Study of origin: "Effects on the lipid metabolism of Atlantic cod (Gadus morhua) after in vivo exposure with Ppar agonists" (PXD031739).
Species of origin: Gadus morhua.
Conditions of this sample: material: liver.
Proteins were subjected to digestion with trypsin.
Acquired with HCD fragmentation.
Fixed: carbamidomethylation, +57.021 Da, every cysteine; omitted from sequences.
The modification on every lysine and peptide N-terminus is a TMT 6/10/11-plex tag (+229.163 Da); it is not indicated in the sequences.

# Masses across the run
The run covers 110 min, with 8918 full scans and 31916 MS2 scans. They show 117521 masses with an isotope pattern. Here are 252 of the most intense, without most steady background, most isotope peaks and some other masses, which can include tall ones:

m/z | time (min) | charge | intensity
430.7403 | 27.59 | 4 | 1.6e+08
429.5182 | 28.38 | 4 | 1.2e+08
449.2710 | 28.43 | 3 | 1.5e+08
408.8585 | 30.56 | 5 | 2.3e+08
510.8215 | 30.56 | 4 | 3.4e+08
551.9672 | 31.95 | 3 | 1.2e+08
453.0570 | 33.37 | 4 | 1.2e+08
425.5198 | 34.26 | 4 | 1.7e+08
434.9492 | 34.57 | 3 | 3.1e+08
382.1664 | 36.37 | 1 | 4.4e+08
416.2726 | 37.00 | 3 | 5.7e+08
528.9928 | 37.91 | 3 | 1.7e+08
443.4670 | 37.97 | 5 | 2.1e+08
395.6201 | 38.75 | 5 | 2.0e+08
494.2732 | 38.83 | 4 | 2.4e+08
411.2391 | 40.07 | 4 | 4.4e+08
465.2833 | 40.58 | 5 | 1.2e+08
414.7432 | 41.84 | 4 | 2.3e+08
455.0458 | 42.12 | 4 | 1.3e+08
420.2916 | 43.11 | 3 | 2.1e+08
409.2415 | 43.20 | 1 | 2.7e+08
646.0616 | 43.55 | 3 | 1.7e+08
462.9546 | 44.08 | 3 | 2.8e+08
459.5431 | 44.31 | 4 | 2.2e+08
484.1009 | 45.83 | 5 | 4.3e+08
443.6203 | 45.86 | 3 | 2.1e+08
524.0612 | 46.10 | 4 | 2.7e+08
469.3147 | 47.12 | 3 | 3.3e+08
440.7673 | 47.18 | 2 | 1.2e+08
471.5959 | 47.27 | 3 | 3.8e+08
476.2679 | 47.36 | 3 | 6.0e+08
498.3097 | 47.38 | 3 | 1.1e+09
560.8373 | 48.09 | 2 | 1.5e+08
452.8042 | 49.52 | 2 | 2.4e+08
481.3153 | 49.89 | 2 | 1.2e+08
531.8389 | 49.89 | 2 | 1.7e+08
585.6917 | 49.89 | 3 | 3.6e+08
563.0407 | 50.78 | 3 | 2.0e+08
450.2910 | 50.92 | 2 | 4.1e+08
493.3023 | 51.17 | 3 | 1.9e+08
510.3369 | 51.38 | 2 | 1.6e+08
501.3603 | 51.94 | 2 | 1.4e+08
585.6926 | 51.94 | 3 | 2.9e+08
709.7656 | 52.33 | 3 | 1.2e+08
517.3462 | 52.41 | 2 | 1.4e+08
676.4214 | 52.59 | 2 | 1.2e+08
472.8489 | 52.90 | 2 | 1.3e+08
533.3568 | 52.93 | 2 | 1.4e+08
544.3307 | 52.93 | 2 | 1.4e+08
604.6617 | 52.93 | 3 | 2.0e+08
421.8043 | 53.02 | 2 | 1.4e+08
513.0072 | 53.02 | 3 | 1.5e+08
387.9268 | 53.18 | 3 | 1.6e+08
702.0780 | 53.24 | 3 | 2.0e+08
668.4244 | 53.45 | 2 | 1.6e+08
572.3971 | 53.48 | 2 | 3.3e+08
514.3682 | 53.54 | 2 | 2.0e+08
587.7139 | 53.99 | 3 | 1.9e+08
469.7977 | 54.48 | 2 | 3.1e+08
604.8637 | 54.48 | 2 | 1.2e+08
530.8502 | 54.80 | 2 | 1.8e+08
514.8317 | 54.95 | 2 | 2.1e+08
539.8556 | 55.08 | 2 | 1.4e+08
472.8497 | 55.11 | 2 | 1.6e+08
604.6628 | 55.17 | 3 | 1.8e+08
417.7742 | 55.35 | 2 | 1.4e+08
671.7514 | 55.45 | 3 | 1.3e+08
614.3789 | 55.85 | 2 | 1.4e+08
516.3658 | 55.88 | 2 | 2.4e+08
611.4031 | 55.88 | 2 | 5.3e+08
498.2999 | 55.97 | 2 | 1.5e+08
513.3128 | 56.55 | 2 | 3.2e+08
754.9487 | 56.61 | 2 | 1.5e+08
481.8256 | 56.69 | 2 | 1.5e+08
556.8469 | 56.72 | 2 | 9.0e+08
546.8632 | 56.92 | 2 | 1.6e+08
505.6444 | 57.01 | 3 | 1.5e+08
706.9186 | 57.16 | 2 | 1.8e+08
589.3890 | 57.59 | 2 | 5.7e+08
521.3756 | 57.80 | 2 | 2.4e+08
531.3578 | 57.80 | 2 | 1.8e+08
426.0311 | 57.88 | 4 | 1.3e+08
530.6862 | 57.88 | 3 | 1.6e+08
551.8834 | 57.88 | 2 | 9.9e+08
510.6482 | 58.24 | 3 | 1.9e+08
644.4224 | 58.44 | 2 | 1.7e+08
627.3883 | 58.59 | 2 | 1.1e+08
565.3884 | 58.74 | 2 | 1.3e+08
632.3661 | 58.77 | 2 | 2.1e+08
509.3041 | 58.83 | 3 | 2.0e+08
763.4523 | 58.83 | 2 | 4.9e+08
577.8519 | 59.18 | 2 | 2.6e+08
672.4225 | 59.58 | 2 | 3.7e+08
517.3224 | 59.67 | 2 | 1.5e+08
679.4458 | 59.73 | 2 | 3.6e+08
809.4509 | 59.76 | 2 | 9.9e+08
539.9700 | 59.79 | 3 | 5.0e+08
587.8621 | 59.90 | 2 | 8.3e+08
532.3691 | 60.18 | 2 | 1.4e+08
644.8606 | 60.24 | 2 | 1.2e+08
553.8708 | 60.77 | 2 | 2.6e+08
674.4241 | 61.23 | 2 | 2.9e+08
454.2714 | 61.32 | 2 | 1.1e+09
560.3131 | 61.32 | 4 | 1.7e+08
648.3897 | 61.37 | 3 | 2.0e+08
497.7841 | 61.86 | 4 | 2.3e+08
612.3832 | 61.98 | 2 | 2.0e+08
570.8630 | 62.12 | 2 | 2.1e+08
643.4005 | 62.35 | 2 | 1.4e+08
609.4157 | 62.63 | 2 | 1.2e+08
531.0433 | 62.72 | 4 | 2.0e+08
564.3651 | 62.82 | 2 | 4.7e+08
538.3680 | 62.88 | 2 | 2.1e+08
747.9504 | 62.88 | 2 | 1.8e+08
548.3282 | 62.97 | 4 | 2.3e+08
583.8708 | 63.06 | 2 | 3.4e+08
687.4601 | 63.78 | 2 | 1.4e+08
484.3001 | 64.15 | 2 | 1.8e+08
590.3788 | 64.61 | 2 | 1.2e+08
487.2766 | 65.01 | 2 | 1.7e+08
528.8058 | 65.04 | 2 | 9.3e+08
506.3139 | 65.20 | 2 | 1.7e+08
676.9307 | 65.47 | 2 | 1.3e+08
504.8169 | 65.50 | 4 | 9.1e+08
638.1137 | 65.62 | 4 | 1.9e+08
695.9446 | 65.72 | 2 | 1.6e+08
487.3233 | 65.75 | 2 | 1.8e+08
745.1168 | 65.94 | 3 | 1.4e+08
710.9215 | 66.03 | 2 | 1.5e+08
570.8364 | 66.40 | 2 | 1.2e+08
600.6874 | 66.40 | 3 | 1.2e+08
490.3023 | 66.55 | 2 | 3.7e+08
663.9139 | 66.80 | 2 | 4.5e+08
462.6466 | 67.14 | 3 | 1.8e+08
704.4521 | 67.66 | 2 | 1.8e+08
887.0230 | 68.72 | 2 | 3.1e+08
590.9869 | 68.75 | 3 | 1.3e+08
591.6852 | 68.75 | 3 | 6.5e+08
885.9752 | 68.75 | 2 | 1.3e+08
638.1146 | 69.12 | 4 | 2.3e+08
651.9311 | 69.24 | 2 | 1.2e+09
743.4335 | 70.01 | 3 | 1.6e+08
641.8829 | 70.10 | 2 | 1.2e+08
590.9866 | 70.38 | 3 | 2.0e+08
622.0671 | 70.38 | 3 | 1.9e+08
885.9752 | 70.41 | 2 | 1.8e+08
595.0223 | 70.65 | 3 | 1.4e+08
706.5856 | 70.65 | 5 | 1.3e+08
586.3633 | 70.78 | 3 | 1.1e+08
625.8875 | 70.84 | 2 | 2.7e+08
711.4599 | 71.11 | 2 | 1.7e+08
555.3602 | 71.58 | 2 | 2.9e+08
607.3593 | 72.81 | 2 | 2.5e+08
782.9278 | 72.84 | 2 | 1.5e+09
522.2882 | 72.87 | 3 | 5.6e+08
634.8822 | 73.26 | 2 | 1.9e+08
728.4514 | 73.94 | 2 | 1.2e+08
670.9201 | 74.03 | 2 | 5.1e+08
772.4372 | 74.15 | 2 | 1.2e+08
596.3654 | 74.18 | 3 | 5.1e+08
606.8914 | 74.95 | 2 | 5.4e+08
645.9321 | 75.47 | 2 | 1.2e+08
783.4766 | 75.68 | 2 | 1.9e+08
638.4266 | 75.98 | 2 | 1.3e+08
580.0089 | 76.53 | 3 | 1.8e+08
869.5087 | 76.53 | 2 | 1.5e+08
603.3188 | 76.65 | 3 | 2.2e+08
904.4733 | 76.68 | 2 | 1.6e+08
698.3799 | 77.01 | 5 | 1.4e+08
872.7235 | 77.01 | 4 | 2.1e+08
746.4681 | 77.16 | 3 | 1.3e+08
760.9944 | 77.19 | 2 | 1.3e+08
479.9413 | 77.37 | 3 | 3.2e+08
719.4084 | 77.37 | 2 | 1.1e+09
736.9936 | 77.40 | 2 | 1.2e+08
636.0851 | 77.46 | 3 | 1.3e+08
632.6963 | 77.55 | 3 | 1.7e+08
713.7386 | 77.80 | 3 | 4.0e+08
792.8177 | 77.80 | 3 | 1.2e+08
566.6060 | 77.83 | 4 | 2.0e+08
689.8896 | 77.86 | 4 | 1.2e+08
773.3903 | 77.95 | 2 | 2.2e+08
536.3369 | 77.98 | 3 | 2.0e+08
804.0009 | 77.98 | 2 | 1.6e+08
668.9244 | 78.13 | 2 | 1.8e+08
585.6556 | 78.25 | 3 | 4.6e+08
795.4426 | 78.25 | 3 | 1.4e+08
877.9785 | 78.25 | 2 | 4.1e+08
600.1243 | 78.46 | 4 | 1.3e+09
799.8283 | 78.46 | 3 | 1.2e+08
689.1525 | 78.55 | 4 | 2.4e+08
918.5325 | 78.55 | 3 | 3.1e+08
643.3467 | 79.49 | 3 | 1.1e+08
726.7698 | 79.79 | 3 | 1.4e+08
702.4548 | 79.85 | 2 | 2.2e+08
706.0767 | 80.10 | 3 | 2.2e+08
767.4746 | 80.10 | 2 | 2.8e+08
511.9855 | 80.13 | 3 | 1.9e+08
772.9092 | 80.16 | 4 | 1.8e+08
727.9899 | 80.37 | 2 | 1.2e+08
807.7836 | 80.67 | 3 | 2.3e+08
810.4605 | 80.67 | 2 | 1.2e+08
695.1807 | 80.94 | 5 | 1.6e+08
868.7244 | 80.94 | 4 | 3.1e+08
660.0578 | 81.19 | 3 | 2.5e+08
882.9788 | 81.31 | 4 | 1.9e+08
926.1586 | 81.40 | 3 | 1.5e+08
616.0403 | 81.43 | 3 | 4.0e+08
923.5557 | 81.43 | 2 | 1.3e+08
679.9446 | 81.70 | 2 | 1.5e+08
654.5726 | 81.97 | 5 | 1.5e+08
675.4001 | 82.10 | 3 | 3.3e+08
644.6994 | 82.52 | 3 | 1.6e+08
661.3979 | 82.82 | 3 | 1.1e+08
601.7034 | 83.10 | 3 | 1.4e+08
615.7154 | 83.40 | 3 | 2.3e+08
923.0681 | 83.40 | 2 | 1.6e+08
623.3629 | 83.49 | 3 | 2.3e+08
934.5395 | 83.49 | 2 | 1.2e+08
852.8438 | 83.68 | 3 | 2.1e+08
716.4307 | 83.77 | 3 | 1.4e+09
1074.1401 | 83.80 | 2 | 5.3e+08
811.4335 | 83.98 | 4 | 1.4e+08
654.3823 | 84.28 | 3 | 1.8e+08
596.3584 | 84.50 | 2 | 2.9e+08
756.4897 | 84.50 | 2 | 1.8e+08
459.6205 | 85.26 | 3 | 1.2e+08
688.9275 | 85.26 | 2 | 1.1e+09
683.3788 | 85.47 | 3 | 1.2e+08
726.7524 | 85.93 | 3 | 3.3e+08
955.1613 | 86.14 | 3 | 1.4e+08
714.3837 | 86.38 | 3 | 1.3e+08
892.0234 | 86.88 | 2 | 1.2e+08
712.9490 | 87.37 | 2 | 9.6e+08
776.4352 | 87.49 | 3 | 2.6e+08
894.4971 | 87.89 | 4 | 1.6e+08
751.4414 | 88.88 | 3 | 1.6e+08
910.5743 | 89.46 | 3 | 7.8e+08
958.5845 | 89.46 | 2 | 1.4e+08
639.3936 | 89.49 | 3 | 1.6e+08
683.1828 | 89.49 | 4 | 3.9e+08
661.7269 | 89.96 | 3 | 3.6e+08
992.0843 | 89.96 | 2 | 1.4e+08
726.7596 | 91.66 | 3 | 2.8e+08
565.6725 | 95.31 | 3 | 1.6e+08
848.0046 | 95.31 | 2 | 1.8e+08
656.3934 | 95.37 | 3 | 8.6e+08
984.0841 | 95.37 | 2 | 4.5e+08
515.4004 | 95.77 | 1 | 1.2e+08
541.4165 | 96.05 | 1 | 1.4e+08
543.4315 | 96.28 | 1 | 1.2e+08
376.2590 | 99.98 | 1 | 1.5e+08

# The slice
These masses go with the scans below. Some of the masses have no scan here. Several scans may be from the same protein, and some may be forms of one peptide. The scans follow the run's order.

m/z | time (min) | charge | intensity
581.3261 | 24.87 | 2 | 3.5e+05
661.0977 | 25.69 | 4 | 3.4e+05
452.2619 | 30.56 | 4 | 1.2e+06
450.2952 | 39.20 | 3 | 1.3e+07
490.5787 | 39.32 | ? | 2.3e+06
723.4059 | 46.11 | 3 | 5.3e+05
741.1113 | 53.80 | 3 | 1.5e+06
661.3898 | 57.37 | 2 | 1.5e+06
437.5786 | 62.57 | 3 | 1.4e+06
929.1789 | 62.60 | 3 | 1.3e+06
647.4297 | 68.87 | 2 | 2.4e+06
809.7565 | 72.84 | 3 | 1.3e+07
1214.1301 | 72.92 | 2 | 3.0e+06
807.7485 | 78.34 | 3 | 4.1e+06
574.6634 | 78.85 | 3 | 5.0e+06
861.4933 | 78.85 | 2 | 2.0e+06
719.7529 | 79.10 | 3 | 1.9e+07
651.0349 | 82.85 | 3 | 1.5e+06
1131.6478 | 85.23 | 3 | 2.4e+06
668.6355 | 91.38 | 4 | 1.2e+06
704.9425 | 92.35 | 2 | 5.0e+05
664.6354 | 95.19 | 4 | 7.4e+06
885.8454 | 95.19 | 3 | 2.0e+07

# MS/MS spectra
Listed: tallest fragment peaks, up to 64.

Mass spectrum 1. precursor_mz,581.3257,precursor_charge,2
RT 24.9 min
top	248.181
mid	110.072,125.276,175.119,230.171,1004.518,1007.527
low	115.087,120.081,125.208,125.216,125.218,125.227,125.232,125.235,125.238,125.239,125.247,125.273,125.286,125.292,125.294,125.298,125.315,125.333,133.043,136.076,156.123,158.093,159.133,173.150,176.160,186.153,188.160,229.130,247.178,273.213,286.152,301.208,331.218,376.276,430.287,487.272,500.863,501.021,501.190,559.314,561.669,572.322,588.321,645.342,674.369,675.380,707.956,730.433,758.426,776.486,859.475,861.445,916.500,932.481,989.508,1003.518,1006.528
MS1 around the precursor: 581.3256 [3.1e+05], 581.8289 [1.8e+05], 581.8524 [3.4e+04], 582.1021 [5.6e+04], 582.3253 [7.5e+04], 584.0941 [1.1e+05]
Suggested sequence: AGETGLTGAR (confident)
From: Collagen, type I, alpha 2 (COL1A2, A0A8C4ZJ33)
Peak annotations:
| m/z | ion |
|---|---|
| 158.09 | y1-NH3 |
| 175.12 | y1 |
| 229.13 | y2-NH3 |
| 230.17 | cleaved tag |
| 273.21 | a1 |
| 286.15 | y3-NH3 |
| 301.21 | b1 |
| 487.27 | b3 |
| 572.32 | precursor-H2O 2+ |
| 588.32 | b4 |
| 645.34 | b5 |
| 675.38 | y7 |
| 730.43 | a6 |
| 758.43 | b6 |
| 859.48 | b7 |
| 861.45 | y9 |
| 916.50 | b8 |

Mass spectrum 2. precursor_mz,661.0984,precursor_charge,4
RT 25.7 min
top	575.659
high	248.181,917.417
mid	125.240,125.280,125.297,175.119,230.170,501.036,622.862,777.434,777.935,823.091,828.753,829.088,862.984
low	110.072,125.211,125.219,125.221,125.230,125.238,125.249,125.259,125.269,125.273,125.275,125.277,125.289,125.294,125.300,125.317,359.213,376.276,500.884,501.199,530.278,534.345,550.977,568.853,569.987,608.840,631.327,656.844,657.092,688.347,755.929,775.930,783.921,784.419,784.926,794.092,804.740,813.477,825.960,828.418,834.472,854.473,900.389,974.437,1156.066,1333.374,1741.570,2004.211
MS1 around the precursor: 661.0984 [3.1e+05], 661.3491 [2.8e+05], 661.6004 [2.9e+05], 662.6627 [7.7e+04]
Suggested sequence: unknown

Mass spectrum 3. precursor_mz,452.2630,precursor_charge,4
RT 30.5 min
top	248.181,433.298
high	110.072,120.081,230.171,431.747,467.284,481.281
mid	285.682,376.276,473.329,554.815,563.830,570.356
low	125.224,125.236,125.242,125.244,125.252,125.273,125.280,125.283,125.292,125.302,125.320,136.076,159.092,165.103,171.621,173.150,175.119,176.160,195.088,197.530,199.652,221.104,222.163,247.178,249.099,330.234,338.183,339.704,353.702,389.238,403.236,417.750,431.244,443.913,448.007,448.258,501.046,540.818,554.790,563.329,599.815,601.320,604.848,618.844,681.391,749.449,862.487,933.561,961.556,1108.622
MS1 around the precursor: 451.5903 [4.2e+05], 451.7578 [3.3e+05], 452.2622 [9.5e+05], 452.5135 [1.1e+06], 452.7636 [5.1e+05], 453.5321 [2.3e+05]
Suggested sequence: no confident match

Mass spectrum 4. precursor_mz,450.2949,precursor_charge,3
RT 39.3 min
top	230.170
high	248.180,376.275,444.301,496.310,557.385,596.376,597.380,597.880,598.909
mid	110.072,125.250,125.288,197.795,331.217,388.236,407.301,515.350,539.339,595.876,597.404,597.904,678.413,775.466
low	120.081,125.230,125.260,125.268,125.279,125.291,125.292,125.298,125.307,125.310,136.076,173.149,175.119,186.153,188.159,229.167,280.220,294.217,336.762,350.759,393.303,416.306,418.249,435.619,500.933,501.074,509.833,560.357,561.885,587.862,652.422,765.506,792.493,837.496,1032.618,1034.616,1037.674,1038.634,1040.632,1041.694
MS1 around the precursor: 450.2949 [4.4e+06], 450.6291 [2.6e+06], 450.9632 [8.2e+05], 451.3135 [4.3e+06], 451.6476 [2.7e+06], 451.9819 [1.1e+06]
Suggested sequence: TILPYRK (tentative)
From: Complement C1q-like protein 2 (LOC115561759, A0A8C5ADC7), if the peptide is right
Peak annotations:
| m/z | ion |
|---|---|
| 136.08 | imm. Y |
| 230.17 | cleaved tag |
| 331.22 | b1 |
| 376.28 | y1 |
| 388.24 | y4-NH3 2+ |
| 416.31 | a2 |
| 444.30 | b2 |
| 509.83 | y6 2+ |
| 515.35 | y2-NH3 |
| 557.39 | b3 |
| 678.41 | y3-NH3 |
| 775.47 | y4-NH3 |
| 792.49 | y4 |

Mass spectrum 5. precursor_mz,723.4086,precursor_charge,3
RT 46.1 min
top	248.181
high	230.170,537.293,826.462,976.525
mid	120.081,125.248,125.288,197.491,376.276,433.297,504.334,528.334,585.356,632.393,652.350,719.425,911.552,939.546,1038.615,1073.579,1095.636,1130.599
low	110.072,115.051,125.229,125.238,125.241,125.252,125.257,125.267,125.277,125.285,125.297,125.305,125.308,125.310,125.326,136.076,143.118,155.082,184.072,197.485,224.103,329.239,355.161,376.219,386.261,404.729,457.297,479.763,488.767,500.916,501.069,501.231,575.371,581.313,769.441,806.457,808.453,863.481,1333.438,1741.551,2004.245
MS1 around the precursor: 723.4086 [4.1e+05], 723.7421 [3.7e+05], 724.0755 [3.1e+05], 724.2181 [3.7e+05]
Suggested sequence: VGAAGPSGIVGPP[Oxidation]GSSGAAGK (fairly confident)
From: Collagen, type I, alpha 2 (COL1A2, A0A8C4ZJ33)
Peak annotations:
| m/z | ion |
|---|---|
| 155.08 | internal GP |
| 230.17 | cleaved tag |
| 329.24 | b1 |
| 355.16 | internal PP[Oxidation]GS |
| 376.28 | y1 |
| 386.26 | b2 |
| 433.30 | y2 |
| 457.30 | b3 |
| 479.76 | y9-H2O 2+ |
| 488.77 | y9 2+ |
| 504.33 | y3 |
| 528.33 | b4 |
| 537.29 | y10 2+ |
| 575.37 | y4 |
| 585.36 | b5 |
| 632.39 | y5 |
| 719.43 | y6 |
| 769.44 | b7 |
| 806.46 | y7 |
| 808.45 | b8-H2O |
| 826.46 | b8 |
| 863.48 | y8 |
| 911.55 | a9 |
| 939.55 | b9 |
| 976.53 | y9 |
| 1038.62 | b10 |
| 1073.58 | y10 |
| 1095.64 | b11 |
| 1130.60 | y11 |

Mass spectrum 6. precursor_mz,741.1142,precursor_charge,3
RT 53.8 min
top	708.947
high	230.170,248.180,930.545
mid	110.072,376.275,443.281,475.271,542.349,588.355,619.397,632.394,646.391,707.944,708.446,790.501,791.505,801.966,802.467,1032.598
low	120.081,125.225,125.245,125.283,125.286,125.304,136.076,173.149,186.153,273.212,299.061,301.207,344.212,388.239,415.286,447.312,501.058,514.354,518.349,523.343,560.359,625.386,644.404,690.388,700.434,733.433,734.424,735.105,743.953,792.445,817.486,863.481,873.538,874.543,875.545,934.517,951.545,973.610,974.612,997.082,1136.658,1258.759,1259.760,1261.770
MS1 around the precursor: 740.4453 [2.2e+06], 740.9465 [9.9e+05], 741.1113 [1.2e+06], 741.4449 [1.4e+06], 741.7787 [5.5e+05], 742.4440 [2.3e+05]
Suggested sequence: ASSIFGAAKPVDTAAK (fairly confident)
From: Eukaryotic translation initiation factor 4Bb (eif4ba, A0A8C4ZUF8)
Peak annotations:
| m/z | ion |
|---|---|
| 120.08 | imm. F |
| 230.17 | cleaved tag |
| 273.21 | a1 |
| 301.21 | b1 |
| 376.28 | y1 |
| 388.24 | b2 |
| 447.31 | y2 |
| 475.27 | b3 |
| 518.35 | y3 |
| 560.36 | a4 |
| 588.36 | b4 |
| 619.40 | y4 |
| 644.40 | y8 2+ |
| 646.39 | b9 2+ |
| 734.42 | y5 |
| 735.11 | precursor-H2O 3+ |
| 743.95 | y11 2+ |
| 792.45 | b6 |
| 801.97 | b12 2+ |
| 802.47 | b12 2+ M+1 |
| 817.49 | y12 2+ |
| 863.48 | b7 |
| 930.55 | y7 |
| 934.52 | b8 |

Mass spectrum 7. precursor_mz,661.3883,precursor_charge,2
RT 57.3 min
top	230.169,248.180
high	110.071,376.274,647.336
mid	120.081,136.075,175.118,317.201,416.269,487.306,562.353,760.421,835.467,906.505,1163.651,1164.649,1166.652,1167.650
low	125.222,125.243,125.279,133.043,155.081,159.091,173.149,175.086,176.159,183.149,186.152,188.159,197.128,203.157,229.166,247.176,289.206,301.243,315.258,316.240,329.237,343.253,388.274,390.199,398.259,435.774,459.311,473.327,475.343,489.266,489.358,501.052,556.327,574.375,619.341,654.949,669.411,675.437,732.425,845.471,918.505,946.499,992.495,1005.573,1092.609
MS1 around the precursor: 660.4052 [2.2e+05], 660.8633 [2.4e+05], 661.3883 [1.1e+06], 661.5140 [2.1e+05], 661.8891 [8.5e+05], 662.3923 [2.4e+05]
Suggested sequence: SVACIWK (confident)
From: Complement C1q-like protein 2 (LOC115561759, A0A8C5ADC7)
Peak annotations:
| m/z | ion |
|---|---|
| 133.04 | imm. C(cam) |
| 159.09 | imm. W |
| 230.17 | cleaved tag |
| 289.21 | a1 |
| 317.20 | b1 |
| 376.27 | y1 |
| 388.27 | a2 |
| 398.26 | b2-H2O |
| 416.27 | b2 |
| 459.31 | a3 |
| 487.31 | b3 |
| 562.35 | y2 |
| 619.34 | a4 |
| 647.34 | b4 |
| 675.44 | y3 |
| 732.43 | a5 |
| 760.42 | b5 |
| 835.47 | y4 |
| 906.51 | y5 |
| 918.51 | a6 |
| 946.50 | b6 |
| 1005.57 | y6 |

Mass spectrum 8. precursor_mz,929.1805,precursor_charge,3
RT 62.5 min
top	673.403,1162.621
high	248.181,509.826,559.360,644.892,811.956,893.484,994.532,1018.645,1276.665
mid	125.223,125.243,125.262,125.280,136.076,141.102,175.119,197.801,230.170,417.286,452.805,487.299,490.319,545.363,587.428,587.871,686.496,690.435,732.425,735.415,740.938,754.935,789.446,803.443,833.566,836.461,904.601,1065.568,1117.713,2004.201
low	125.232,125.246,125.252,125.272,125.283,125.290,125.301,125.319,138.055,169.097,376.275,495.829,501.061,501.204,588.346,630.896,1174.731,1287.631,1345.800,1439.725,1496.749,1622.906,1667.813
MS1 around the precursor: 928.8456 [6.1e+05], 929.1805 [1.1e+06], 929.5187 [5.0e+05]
Suggested sequence: KVFANVGNGYNPATGTFTAQIR with an M+1 precursor (confident)
From: Complement C1q-like protein 2 (LOC115561759, A0A8C5ADC7)
Peak annotations:
| m/z | ion |
|---|---|
| 136.08 | imm. Y |
| 141.10 | internal PA-CO |
| 169.10 | internal PA |
| 175.12 | y1 |
| 230.17 | cleaved tag |
| 417.29 | b3 2+ |
| 452.81 | b4 2+ |
| 487.30 | y4 |
| 509.83 | b5 2+ |
| 559.36 | b6 2+ |
| 587.43 | b1 |
| 587.87 | b7 2+ |
| 588.35 | y5 |
| 644.89 | b8 2+ |
| 673.40 | b9 2+ |
| 686.50 | b2 |
| 735.42 | y6 |
| 754.94 | b10 2+ |
| 803.44 | b11-NH3 2+ |
| 811.96 | b11 2+ |
| 833.57 | b3 |
| 836.46 | y7 |
| 893.48 | y8 |
| 904.60 | b4 |
| 994.53 | y9 |
| 1018.65 | b5 |
| 1065.57 | y10 |
| 1117.71 | b6 |
| 1162.62 | y11 |
| 1174.73 | b7 |
| 1276.67 | y12 |
| 1345.80 | b9 |
| 1439.73 | y13 |
| 1496.75 | y14 |
| 1622.91 | b11 |
| 1667.81 | y16 |

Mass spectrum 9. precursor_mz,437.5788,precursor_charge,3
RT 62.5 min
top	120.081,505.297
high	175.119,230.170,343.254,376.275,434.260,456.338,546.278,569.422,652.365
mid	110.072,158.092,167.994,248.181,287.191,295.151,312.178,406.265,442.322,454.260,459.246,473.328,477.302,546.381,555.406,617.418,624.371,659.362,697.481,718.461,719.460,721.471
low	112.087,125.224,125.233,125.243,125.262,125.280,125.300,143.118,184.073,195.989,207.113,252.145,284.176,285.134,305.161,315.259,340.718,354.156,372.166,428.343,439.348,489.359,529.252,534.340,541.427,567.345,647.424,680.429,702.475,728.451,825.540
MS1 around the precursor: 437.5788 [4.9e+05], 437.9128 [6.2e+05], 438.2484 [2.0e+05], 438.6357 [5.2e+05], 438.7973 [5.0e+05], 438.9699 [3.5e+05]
Suggested sequence: GFAFISFHR (confident)
From: Eukaryotic translation initiation factor 3 subunit G (eif3g, A0A8C4Z0V7)
Peak annotations:
| m/z | ion |
|---|---|
| 110.07 | imm. H |
| 112.09 | imm. R-NH3 |
| 120.08 | imm. F |
| 158.09 | y1-NH3 |
| 175.12 | y1 |
| 230.17 | cleaved tag |
| 285.13 | internal FH |
| 287.19 | b1 |
| 295.15 | y2-NH3 |
| 312.18 | y2 |
| 354.16 | internal SFH-H2O |
| 372.17 | internal SFH |
| 406.27 | a2 |
| 434.26 | b2 |
| 459.25 | y3 |
| 477.30 | a3 |
| 505.30 | b3 |
| 529.25 | y4-NH3 |
| 546.28 | y4 |
| 624.37 | a4 |
| 652.37 | b4 |
| 659.36 | y5 |

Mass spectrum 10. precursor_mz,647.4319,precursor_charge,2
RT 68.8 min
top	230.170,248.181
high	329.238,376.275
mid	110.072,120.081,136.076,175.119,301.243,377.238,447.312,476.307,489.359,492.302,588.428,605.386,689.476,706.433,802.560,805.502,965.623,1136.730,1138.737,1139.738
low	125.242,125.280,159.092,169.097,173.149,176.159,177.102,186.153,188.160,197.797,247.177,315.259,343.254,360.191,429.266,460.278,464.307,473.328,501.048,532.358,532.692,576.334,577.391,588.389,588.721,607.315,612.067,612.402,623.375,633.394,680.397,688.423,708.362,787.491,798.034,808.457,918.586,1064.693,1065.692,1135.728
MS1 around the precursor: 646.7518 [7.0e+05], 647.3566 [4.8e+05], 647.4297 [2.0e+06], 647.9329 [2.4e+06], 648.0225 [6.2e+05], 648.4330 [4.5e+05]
Suggested sequence: VYLLSLK (tentative); alternatively VLYLSLK (doubtful)
Peak annotations, assuming the first:
| m/z | ion |
|---|---|
| 136.08 | imm. Y |
| 230.17 | cleaved tag |
| 301.24 | a1 |
| 329.24 | b1 |
| 376.28 | y1 |
| 464.31 | a2 |
| 489.36 | y2 |
| 492.30 | b2 |
| 577.39 | a3 |
| 605.39 | b3 |
| 689.48 | y4 |
| 787.49 | b5-H2O |
| 802.56 | y5 |
| 805.50 | b5 |
| 918.59 | b6 |
| 965.62 | y6 |

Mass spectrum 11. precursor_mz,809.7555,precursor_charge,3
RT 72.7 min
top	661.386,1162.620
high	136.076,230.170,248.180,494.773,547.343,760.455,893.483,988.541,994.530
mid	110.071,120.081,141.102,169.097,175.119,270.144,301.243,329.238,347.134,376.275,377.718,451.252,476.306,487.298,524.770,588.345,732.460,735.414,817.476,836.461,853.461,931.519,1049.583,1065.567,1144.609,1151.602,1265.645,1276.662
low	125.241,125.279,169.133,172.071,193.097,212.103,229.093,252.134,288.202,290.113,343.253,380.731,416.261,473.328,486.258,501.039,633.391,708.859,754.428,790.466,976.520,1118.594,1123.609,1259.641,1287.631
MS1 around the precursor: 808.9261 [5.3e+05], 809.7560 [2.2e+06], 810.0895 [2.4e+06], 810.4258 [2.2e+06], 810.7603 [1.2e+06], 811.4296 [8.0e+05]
Suggested sequence: VFANVGNGYNPATGTFTAQIR (confident)
From: Complement C1q-like protein 2 (LOC115561759, A0A8C5ADC7)
Peak annotations:
| m/z | ion |
|---|---|
| 120.08 | imm. F |
| 136.08 | imm. Y |
| 141.10 | internal PA-CO |
| 169.10 | internal PA |
| 172.07 | internal GN |
| 175.12 | y1 |
| 212.10 | internal NP |
| 229.09 | internal GNG |
| 230.17 | cleaved tag |
| 252.13 | internal PAT-H2O |
| 270.14 | internal PAT |
| 288.20 | y2 |
| 301.24 | a1 |
| 329.24 | b1 |
| 416.26 | y3 |
| 476.31 | b2 |
| 487.30 | y4 |
| 524.77 | y10-NH3 2+ |
| 547.34 | b3 |
| 588.35 | y5 |
| 633.39 | a4 |
| 661.39 | b4 |
| 732.46 | a5 |
| 735.41 | y6 |
| 760.46 | b5 |
| 817.48 | b6 |
| 836.46 | y7 |
| 893.48 | y8 |
| 931.52 | b7 |
| 976.52 | y9-H2O |
| 988.54 | b8 |
| 994.53 | y9 |
| 1065.57 | y10 |
| 1123.61 | a9 |
| 1144.61 | y11-H2O |
| 1151.60 | b9 |
| 1162.62 | y11 |
| 1259.64 | y12-NH3 |
| 1265.65 | b10 |
| 1276.66 | y12 |

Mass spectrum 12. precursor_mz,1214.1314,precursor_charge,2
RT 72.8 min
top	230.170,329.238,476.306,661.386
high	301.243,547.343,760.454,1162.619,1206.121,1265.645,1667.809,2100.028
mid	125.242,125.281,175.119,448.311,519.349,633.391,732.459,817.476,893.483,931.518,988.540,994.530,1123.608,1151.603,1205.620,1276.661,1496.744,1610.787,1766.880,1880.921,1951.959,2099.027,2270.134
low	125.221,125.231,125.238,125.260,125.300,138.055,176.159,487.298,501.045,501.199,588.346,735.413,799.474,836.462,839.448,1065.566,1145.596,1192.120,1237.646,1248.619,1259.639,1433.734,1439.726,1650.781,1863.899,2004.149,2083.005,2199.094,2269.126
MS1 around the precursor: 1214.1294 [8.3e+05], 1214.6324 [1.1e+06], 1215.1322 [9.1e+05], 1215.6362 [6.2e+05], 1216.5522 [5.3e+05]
The same neutral mass as scan 11, at another charge and at about the same time. The peaks in common include that scan's y5, y6, y7, y8, y9, y10, y11 and y12.
Suggested sequence: VFANVGNGYNPATGTFTAQIR (confident)
From: Complement C1q-like protein 2 (LOC115561759, A0A8C5ADC7)
Peak annotations:
| m/z | ion |
|---|---|
| 175.12 | y1 |
| 230.17 | cleaved tag |
| 301.24 | a1 |
| 329.24 | b1 |
| 448.31 | a2 |
| 476.31 | b2 |
| 487.30 | y4 |
| 519.35 | a3 |
| 547.34 | b3 |
| 588.35 | y5 |
| 633.39 | a4 |
| 661.39 | b4 |
| 732.46 | a5 |
| 735.41 | y6 |
| 760.45 | b5 |
| 817.48 | b6 |
| 836.46 | y7 |
| 893.48 | y8 |
| 931.52 | b7 |
| 988.54 | b8 |
| 994.53 | y9 |
| 1065.57 | y10 |
| 1123.61 | a9 |
| 1145.60 | y11-NH3 |
| 1151.60 | b9 |
| 1162.62 | y11 |
| 1205.62 | precursor-NH3 2+ |
| 1206.12 | precursor-NH3 2+ M+1 |
| 1237.65 | a10 |
| 1248.62 | b10-NH3 |
| 1259.64 | y12-NH3 |
| 1265.65 | b10 |
| 1276.66 | y12 |
| 1433.73 | b12 |
| 1439.73 | y13 |
| 1496.74 | y14 |
| 1610.79 | y15 |
| 1650.78 | y16-NH3 |
| 1667.81 | y16 |
| 1766.88 | y17 |
| 1863.90 | y18-NH3 |
| 1880.92 | y18 |
| 1951.96 | y19 |
| 2099.03 | y20 |
| 2100.03 | y20 M+1 |

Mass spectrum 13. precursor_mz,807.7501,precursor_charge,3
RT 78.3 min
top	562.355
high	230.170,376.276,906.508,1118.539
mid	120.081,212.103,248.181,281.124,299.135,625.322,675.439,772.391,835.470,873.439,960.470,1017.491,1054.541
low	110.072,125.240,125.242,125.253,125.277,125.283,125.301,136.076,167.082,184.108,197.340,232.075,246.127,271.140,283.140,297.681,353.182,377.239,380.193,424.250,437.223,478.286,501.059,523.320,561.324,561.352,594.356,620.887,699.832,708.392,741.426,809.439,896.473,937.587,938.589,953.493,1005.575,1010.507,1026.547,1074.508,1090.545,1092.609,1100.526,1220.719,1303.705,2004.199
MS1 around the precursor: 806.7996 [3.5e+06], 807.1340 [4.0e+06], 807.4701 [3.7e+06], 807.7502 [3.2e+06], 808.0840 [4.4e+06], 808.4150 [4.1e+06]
Compared with scan 7, the neutral mass is about 1099.47 Da heavier. Recurring here: scan 7's y1, y2, y3, y4, y5 and y6.
Suggested sequence: FTM[Oxidation]FTSGTPNSVACIWK (confident)
From: Complement C1q-like protein 2 (LOC115561759, A0A8C5ADC7)
Peak annotations:
| m/z | ion |
|---|---|
| 120.08 | imm. F |
| 184.11 | internal PN-CO |
| 212.10 | internal PN |
| 230.17 | cleaved tag |
| 232.08 | internal AC |
| 281.12 | internal PNS-H2O |
| 299.14 | internal PNS |
| 376.28 | y1 |
| 377.24 | b1 |
| 478.29 | b2 |
| 561.32 | b3-CH4SO |
| 562.36 | y2 |
| 625.32 | b3 |
| 675.44 | y3 |
| 708.39 | b4-CH4SO |
| 772.39 | b4 |
| 809.44 | b5-CH4SO |
| 835.47 | y4 |
| 873.44 | b5 |
| 896.47 | b6-CH4SO |
| 906.51 | y5 |
| 953.49 | b7-CH4SO |
| 960.47 | b6 |
| 1005.58 | y6 |
| 1017.49 | b7 |
| 1054.54 | b8-CH4SO |
| 1090.55 | a8 |
| 1092.61 | y7 |
| 1100.53 | b8-H2O |
| 1118.54 | b8 |
| 1303.71 | y9 |

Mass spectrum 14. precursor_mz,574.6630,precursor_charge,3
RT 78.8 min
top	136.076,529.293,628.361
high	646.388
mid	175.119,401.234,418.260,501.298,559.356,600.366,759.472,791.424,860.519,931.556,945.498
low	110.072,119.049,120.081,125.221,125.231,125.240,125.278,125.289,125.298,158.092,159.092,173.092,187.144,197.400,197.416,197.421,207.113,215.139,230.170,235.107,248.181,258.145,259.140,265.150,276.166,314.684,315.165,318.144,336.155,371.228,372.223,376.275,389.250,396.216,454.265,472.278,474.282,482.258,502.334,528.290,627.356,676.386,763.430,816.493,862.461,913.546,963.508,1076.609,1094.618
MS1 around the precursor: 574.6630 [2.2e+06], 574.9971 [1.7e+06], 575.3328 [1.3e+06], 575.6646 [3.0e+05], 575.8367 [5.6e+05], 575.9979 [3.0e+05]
Suggested sequence: GGGQVYATLSGLLTR (confident)
From: Proteasome subunit beta (psmb9a, A0A8C5F596)
Peak annotations:
| m/z | ion |
|---|---|
| 136.08 | imm. Y |
| 158.09 | y1-NH3 |
| 173.09 | internal AT |
| 175.12 | y1 |
| 187.14 | internal TL-CO |
| 207.11 | internal YA-CO |
| 215.14 | internal TL |
| 230.17 | cleaved tag |
| 235.11 | internal YA |
| 258.15 | internal LSG |
| 259.14 | y2-NH3 |
| 276.17 | y2 |
| 318.14 | internal YAT-H2O |
| 336.16 | internal YAT |
| 371.23 | internal LSGL |
| 372.22 | y3-NH3 |
| 389.25 | y3 |
| 401.23 | b3 |
| 501.30 | a4 |
| 502.33 | y4 |
| 529.29 | b4 |
| 559.36 | y5 |
| 600.37 | a5 |
| 628.36 | b5 |
| 646.39 | y6 |
| 759.47 | y7 |
| 763.43 | a6 |
| 791.42 | b6 |
| 860.52 | y8 |
| 862.46 | b7 |
| 913.55 | y9-H2O |
| 931.56 | y9 |
| 945.50 | b8-H2O |
| 963.51 | b8 |
| 1094.62 | y10 |

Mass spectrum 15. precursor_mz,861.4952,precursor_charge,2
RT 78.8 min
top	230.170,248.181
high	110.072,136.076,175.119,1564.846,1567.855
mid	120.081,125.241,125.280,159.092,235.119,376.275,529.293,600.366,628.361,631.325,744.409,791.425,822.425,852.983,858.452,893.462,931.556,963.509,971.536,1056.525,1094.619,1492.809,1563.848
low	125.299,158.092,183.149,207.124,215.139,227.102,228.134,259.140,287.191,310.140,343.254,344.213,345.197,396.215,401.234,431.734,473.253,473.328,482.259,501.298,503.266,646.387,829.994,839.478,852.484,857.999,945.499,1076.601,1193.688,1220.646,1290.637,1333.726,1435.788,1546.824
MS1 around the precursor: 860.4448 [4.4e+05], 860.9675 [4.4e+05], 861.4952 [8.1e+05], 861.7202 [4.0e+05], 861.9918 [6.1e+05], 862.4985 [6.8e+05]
Same neutral mass as scan 14, at another charge and at about the same time. Recurring here: scan 14's b4, b5, b6, b8, y1, y6, y9 and y10.
Suggested sequence: GGGQVYATLSGLLTR (confident)
From: Proteasome subunit beta (psmb9a, A0A8C5F596)
Peak annotations:
| m/z | ion |
|---|---|
| 136.08 | imm. Y |
| 158.09 | y1-NH3 |
| 175.12 | y1 |
| 230.17 | cleaved tag |
| 259.14 | y2-NH3 |
| 287.19 | b1 |
| 344.21 | b2 |
| 401.23 | b3 |
| 501.30 | a4 |
| 529.29 | b4 |
| 600.37 | a5 |
| 628.36 | b5 |
| 646.39 | y6 |
| 791.43 | b6 |
| 852.48 | precursor-H2O 2+ |
| 852.98 | precursor-NH3 2+ |
| 931.56 | y9 |
| 945.50 | b8-H2O |
| 963.51 | b8 |
| 1076.60 | b9 |
| 1094.62 | y10 |
| 1193.69 | y11 |
| 1220.65 | b11 |
| 1333.73 | b12 |
| 1435.79 | y14 |

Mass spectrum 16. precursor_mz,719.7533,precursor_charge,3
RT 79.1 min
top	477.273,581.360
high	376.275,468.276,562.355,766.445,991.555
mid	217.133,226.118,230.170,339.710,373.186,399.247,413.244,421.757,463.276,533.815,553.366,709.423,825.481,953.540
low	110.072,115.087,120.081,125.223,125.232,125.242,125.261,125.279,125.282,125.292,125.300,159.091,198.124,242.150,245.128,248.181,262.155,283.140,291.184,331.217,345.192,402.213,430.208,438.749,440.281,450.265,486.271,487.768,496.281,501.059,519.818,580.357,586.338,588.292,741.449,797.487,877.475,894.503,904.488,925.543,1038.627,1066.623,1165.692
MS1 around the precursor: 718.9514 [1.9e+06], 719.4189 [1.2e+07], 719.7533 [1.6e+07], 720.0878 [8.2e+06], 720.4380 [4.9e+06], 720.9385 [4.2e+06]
Suggested sequence: THLPFQLVPQGFWK with an M+1 precursor (confident)
From: Sulfotransferase (LOC115530703, A0A8C4Z434)
Peak annotations:
| m/z | ion |
|---|---|
| 110.07 | imm. H |
| 120.08 | imm. F |
| 159.09 | imm. W |
| 198.12 | internal PQ-CO |
| 217.13 | internal PF-CO |
| 226.12 | internal PQ |
| 230.17 | cleaved tag |
| 242.15 | internal QL |
| 245.13 | internal PF |
| 283.14 | internal PQG |
| 291.18 | b3 2+ |
| 331.22 | b1 |
| 339.71 | b4 2+ |
| 373.19 | internal PFQ |
| 376.28 | y1 |
| 413.24 | b5 2+ |
| 430.21 | internal PQGF |
| 440.28 | a2 |
| 450.27 | b2-H2O |
| 468.28 | b2 |
| 477.27 | b6 2+ |
| 486.27 | internal LPFQ |
| 487.77 | y6-NH3 2+ |
| 496.28 | y6 2+ |
| 533.82 | b7 2+ |
| 553.37 | a3 |
| 562.36 | y2 |
| 581.36 | b3 |
| 709.42 | y3 |
| 766.45 | y4 |
| 797.49 | a5 |
| 825.48 | b5 |
| 877.48 | y5-NH3 |
| 894.50 | y5 |
| 925.54 | a6 |
| 953.54 | b6 |
| 991.56 | y6 |
| 1038.63 | a7 |
| 1066.62 | b7 |
| 1165.69 | b8 |

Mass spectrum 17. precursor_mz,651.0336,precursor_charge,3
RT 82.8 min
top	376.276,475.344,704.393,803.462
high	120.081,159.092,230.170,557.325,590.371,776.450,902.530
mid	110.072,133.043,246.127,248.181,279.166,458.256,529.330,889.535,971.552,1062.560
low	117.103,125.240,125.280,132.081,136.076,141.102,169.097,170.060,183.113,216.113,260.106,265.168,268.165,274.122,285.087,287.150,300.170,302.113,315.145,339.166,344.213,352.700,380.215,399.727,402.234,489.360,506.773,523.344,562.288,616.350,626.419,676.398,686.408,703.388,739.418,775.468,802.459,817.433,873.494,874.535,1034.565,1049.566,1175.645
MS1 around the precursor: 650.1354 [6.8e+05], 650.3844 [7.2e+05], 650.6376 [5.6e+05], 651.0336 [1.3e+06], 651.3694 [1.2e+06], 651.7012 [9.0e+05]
Suggested sequence: NNVFVVCLWDVK (confident)
From: a variant or close relative of Complement C1q-like protein 2 (LOC115561759, A0A8C5ADC7)
Peak annotations:
| m/z | ion |
|---|---|
| 120.08 | imm. F |
| 133.04 | imm. C(cam) |
| 159.09 | imm. W |
| 230.17 | cleaved tag |
| 246.13 | internal CL-CO |
| 260.11 | internal VC |
| 274.12 | internal CL |
| 300.17 | internal LW |
| 302.11 | internal WD |
| 344.21 | b1 |
| 376.28 | y1 |
| 380.22 | y4-NH3 2+ |
| 458.26 | b2 |
| 475.34 | y2 |
| 529.33 | a3 |
| 557.33 | b3 |
| 590.37 | y3 |
| 676.40 | a4 |
| 704.39 | b4 |
| 775.47 | a5 |
| 776.45 | y4 |
| 803.46 | b5 |
| 874.54 | a6 |
| 889.54 | y5 |
| 902.53 | b6 |
| 1034.57 | a7 |
| 1049.57 | y6 |
| 1062.56 | b7 |
| 1175.65 | b8 |

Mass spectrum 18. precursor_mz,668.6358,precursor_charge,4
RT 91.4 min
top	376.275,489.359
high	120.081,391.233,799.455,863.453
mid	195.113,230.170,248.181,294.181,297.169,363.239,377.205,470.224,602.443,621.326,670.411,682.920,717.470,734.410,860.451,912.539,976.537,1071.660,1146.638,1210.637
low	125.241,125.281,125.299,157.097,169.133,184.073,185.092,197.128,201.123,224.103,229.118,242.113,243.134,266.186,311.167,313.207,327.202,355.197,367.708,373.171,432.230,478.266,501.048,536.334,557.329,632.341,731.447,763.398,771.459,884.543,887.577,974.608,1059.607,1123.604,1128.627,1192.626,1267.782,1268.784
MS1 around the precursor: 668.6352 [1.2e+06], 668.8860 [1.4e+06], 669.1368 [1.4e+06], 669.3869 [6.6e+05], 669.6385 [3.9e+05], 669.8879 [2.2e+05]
Suggested sequence: M[Oxidation]PFLEIFSPPPVPSGLDLLK (confident)
From: Sulfotransferase (LOC115530703, A0A8C4Z434)
Peak annotations:
| m/z | ion |
|---|---|
| 120.08 | imm. F |
| 157.10 | internal SP-CO |
| 169.13 | internal PV-CO |
| 185.09 | internal SP |
| 195.11 | internal PP |
| 197.13 | internal PV |
| 201.12 | internal LD-CO |
| 224.10 | internal PSG-H2O |
| 229.12 | internal LD |
| 230.17 | cleaved tag |
| 242.11 | internal PSG |
| 243.13 | internal LE |
| 294.18 | internal PPV |
| 355.20 | internal PSGL |
| 373.17 | internal SGLD |
| 376.28 | y1 |
| 377.21 | b1 |
| 391.23 | internal PPPV |
| 470.22 | internal PSGLD |
| 478.27 | internal PPVPS |
| 489.36 | y2 |
| 536.33 | y8 2+ |
| 557.33 | b3-CH4SO |
| 602.44 | y3 |
| 621.33 | b3 |
| 670.41 | b4-CH4SO |
| 682.92 | y11 2+ |
| 717.47 | y4 |
| 731.45 | y12 2+ |
| 734.41 | b4 |
| 799.46 | b5-CH4SO |
| 863.45 | b5 |
| 887.58 | y6 |
| 912.54 | b6-CH4SO |
| 974.61 | y7 |
| 976.54 | b6 |
| 1059.61 | b7-CH4SO |
| 1071.66 | y8 |
| 1123.60 | b7 |
| 1146.64 | b8-CH4SO |
| 1192.63 | b8-H2O |
| 1210.64 | b8 |
| 1267.78 | y10 |
| 1268.78 | y10 M+1 |

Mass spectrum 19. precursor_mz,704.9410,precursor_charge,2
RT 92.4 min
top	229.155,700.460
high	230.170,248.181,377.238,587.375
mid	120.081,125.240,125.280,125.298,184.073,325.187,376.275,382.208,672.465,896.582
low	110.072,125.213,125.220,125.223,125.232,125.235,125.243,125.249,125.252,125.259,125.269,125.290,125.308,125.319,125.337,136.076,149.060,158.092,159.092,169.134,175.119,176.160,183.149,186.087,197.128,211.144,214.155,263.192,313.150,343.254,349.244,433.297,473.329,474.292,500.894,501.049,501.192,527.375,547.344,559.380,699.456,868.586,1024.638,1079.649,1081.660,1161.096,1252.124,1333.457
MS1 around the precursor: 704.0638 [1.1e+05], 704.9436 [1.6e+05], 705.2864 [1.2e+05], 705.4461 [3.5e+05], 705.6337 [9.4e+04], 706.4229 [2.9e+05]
Suggested sequence: FPLIPVQGVPL (confident)
From: Sulfotransferase (LOC115530703, A0A8C4Z434)
Peak annotations:
| m/z | ion |
|---|---|
| 120.08 | imm. F |
| 158.09 | internal QG-CO |
| 169.13 | internal PV-CO |
| 186.09 | internal QG |
| 197.13 | internal PV |
| 211.14 | y2-H2O |
| 229.16 | y2 |
| 230.17 | cleaved tag |
| 325.19 | internal PVQ |
| 349.24 | a1 |
| 377.24 | b1 |
| 382.21 | internal PVQG |
| 474.29 | b2 |
| 559.38 | a3 |
| 587.38 | b3 |
| 672.47 | a4 |
| 700.46 | b4 |
| 868.59 | a6 |
| 896.58 | b6 |
| 1024.64 | b7 |
| 1081.66 | b8 |

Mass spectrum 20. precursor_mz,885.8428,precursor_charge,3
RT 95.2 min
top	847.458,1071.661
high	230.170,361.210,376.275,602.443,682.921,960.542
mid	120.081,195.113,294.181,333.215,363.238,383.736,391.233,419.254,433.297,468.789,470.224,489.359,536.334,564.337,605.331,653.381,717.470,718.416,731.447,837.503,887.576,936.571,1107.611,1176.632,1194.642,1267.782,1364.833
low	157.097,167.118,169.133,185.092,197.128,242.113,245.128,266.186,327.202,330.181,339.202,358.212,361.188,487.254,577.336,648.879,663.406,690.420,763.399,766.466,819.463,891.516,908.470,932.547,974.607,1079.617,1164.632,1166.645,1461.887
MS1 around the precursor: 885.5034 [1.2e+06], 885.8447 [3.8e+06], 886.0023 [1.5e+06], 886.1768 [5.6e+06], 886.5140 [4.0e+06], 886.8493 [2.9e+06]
Relative to scan 18, the neutral mass is about 16.01 Da lighter. Recurring here: that scan's y4, y6, y7, y8, y8 2+, y10, y11 2+ and y12 2+. Shifted by that mass: that scan's b3 to 605.33, b4 to 718.42, b5 to 847.46, b6 to 960.54, b7 to 1107.61.
Suggested sequence: MPFLEIFSPPPVPSGLDLLK (confident)
From: Sulfotransferase (LOC115530703, A0A8C4Z434)
Peak annotations:
| m/z | ion |
|---|---|
| 120.08 | imm. F |
| 157.10 | internal SP-CO |
| 167.12 | internal PP-CO |
| 169.13 | internal PV-CO |
| 185.09 | internal SP |
| 195.11 | internal PP |
| 197.13 | internal PV |
| 230.17 | cleaved tag |
| 242.11 | internal PSG |
| 245.13 | internal PF |
| 294.18 | internal PPV |
| 333.22 | a1 |
| 358.21 | internal PFL |
| 361.21 | b1 |
| 376.28 | y1 |
| 391.23 | internal PPPV |
| 470.22 | internal PSGLD |
| 487.25 | internal PFLE |
| 489.36 | y2 |
| 536.33 | y8 2+ |
| 577.34 | a3 |
| 602.44 | y3 |
| 605.33 | b3 |
| 682.92 | y11 2+ |
| 690.42 | a4 |
| 717.47 | y4 |
| 718.42 | b4 |
| 731.45 | y12 2+ |
| 819.46 | a5 |
| 847.46 | b5 |
| 887.58 | y6 |
| 932.55 | a6 |
| 960.54 | b6 |
| 974.61 | y7 |
| 1071.66 | y8 |
| 1079.62 | a7 |
| 1107.61 | b7 |
| 1166.65 | a8 |
| 1176.63 | b8-H2O |
| 1194.64 | b8 |
| 1267.78 | y10 |
| 1364.83 | y11 |
| 1461.89 | y12 |

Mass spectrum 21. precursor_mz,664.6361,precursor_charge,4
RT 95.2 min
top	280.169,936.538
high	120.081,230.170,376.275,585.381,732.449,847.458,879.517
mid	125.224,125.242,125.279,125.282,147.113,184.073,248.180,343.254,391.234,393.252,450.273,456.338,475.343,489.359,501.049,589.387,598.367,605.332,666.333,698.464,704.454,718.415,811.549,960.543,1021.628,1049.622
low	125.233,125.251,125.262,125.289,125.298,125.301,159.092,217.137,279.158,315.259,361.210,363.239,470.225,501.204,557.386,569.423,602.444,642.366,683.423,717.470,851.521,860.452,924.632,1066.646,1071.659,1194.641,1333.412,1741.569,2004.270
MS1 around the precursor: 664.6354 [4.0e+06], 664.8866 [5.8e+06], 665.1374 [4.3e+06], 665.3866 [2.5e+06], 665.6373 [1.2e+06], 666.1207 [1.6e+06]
The same neutral mass as scan 20, at another charge and at about the same time. Recurring here: scan 20's b5, b6, b8, y1, y2, y3, y4 and y8.
Suggested sequence: MPFLEIFSPPPVPSGLDLLK (confident)
From: Sulfotransferase (LOC115530703, A0A8C4Z434)
Peak annotations:
| m/z | ion |
|---|---|
| 120.08 | imm. F |
| 230.17 | cleaved tag |
| 361.21 | b1 |
| 376.28 | y1 |
| 391.23 | internal PPPV |
| 470.23 | internal PSGLD |
| 489.36 | y2 |
| 602.44 | y3 |
| 605.33 | b3 |
| 717.47 | y4 |
| 718.42 | b4 |
| 847.46 | b5 |
| 960.54 | b6 |
| 1071.66 | y8 |
| 1194.64 | b8 |

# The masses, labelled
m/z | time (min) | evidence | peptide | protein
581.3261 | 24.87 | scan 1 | AGETGLTGAR | COL1A2
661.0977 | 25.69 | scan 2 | unassigned | -
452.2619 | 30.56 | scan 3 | unassigned | -
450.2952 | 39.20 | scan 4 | TILPYRK (only a guess) | Complement C1q-like protein 2 (A0A8C5ADC7), if the peptide is right
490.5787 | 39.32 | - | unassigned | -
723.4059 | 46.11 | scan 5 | VGAAGPSGIVGPP[Oxidation]GSSGAAGK | COL1A2
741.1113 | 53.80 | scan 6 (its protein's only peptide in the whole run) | ASSIFGAAKPVDTAAK | eif4ba (rests on one peptide)
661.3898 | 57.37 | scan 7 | SVACIWK | Complement C1q-like protein 2 (A0A8C5ADC7)
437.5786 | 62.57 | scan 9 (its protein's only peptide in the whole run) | GFAFISFHR | eif3g (rests on one peptide)
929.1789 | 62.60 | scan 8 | KVFANVGNGYNPATGTFTAQIR with an M+1 precursor | Complement C1q-like protein 2 (A0A8C5ADC7)
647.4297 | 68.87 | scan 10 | VYLLSLK (only a guess) | -
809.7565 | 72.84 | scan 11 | VFANVGNGYNPATGTFTAQIR | Complement C1q-like protein 2 (A0A8C5ADC7)
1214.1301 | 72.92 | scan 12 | VFANVGNGYNPATGTFTAQIR | Complement C1q-like protein 2 (A0A8C5ADC7)
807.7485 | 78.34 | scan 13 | FTM[Oxidation]FTSGTPNSVACIWK | Complement C1q-like protein 2 (A0A8C5ADC7)
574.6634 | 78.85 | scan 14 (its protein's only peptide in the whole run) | GGGQVYATLSGLLTR | psmb9a (rests on one peptide)
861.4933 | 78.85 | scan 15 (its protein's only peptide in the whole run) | GGGQVYATLSGLLTR | psmb9a (rests on one peptide)
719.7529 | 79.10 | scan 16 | THLPFQLVPQGFWK with an M+1 precursor | Sulfotransferase (A0A8C4Z434)
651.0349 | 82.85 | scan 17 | NNVFVVCLWDVK | a variant or close relative of Complement C1q-like protein 2 (A0A8C5ADC7)
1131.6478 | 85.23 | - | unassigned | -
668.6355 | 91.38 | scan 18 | M[Oxidation]PFLEIFSPPPVPSGLDLLK | Sulfotransferase (A0A8C4Z434)
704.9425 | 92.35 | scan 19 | FPLIPVQGVPL | Sulfotransferase (A0A8C4Z434)
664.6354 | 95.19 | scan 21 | MPFLEIFSPPPVPSGLDLLK | Sulfotransferase (A0A8C4Z434)
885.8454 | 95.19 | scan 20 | MPFLEIFSPPPVPSGLDLLK | Sulfotransferase (A0A8C4Z434)

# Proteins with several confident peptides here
- Scans 1 and 5: 2 peptides of Collagen, type I, alpha 2 (COL1A2, A0A8C4ZJ33). These scans cover residues 349-358 and 703-723 of its 1270 residues.
- Scans 7, 8, 11, 12, 13 and 17: 5 peptides of Complement C1q-like protein 2 (LOC115561759, A0A8C5ADC7) or of its close relatives. Scan 4 may belong here too.
- Scans 16, 18, 19, 20 and 21: 3 peptides of Sulfotransferase (LOC115530703, A0A8C4Z434). These scans cover residues 23-33, 92-111 and 121-134 of its 309 residues.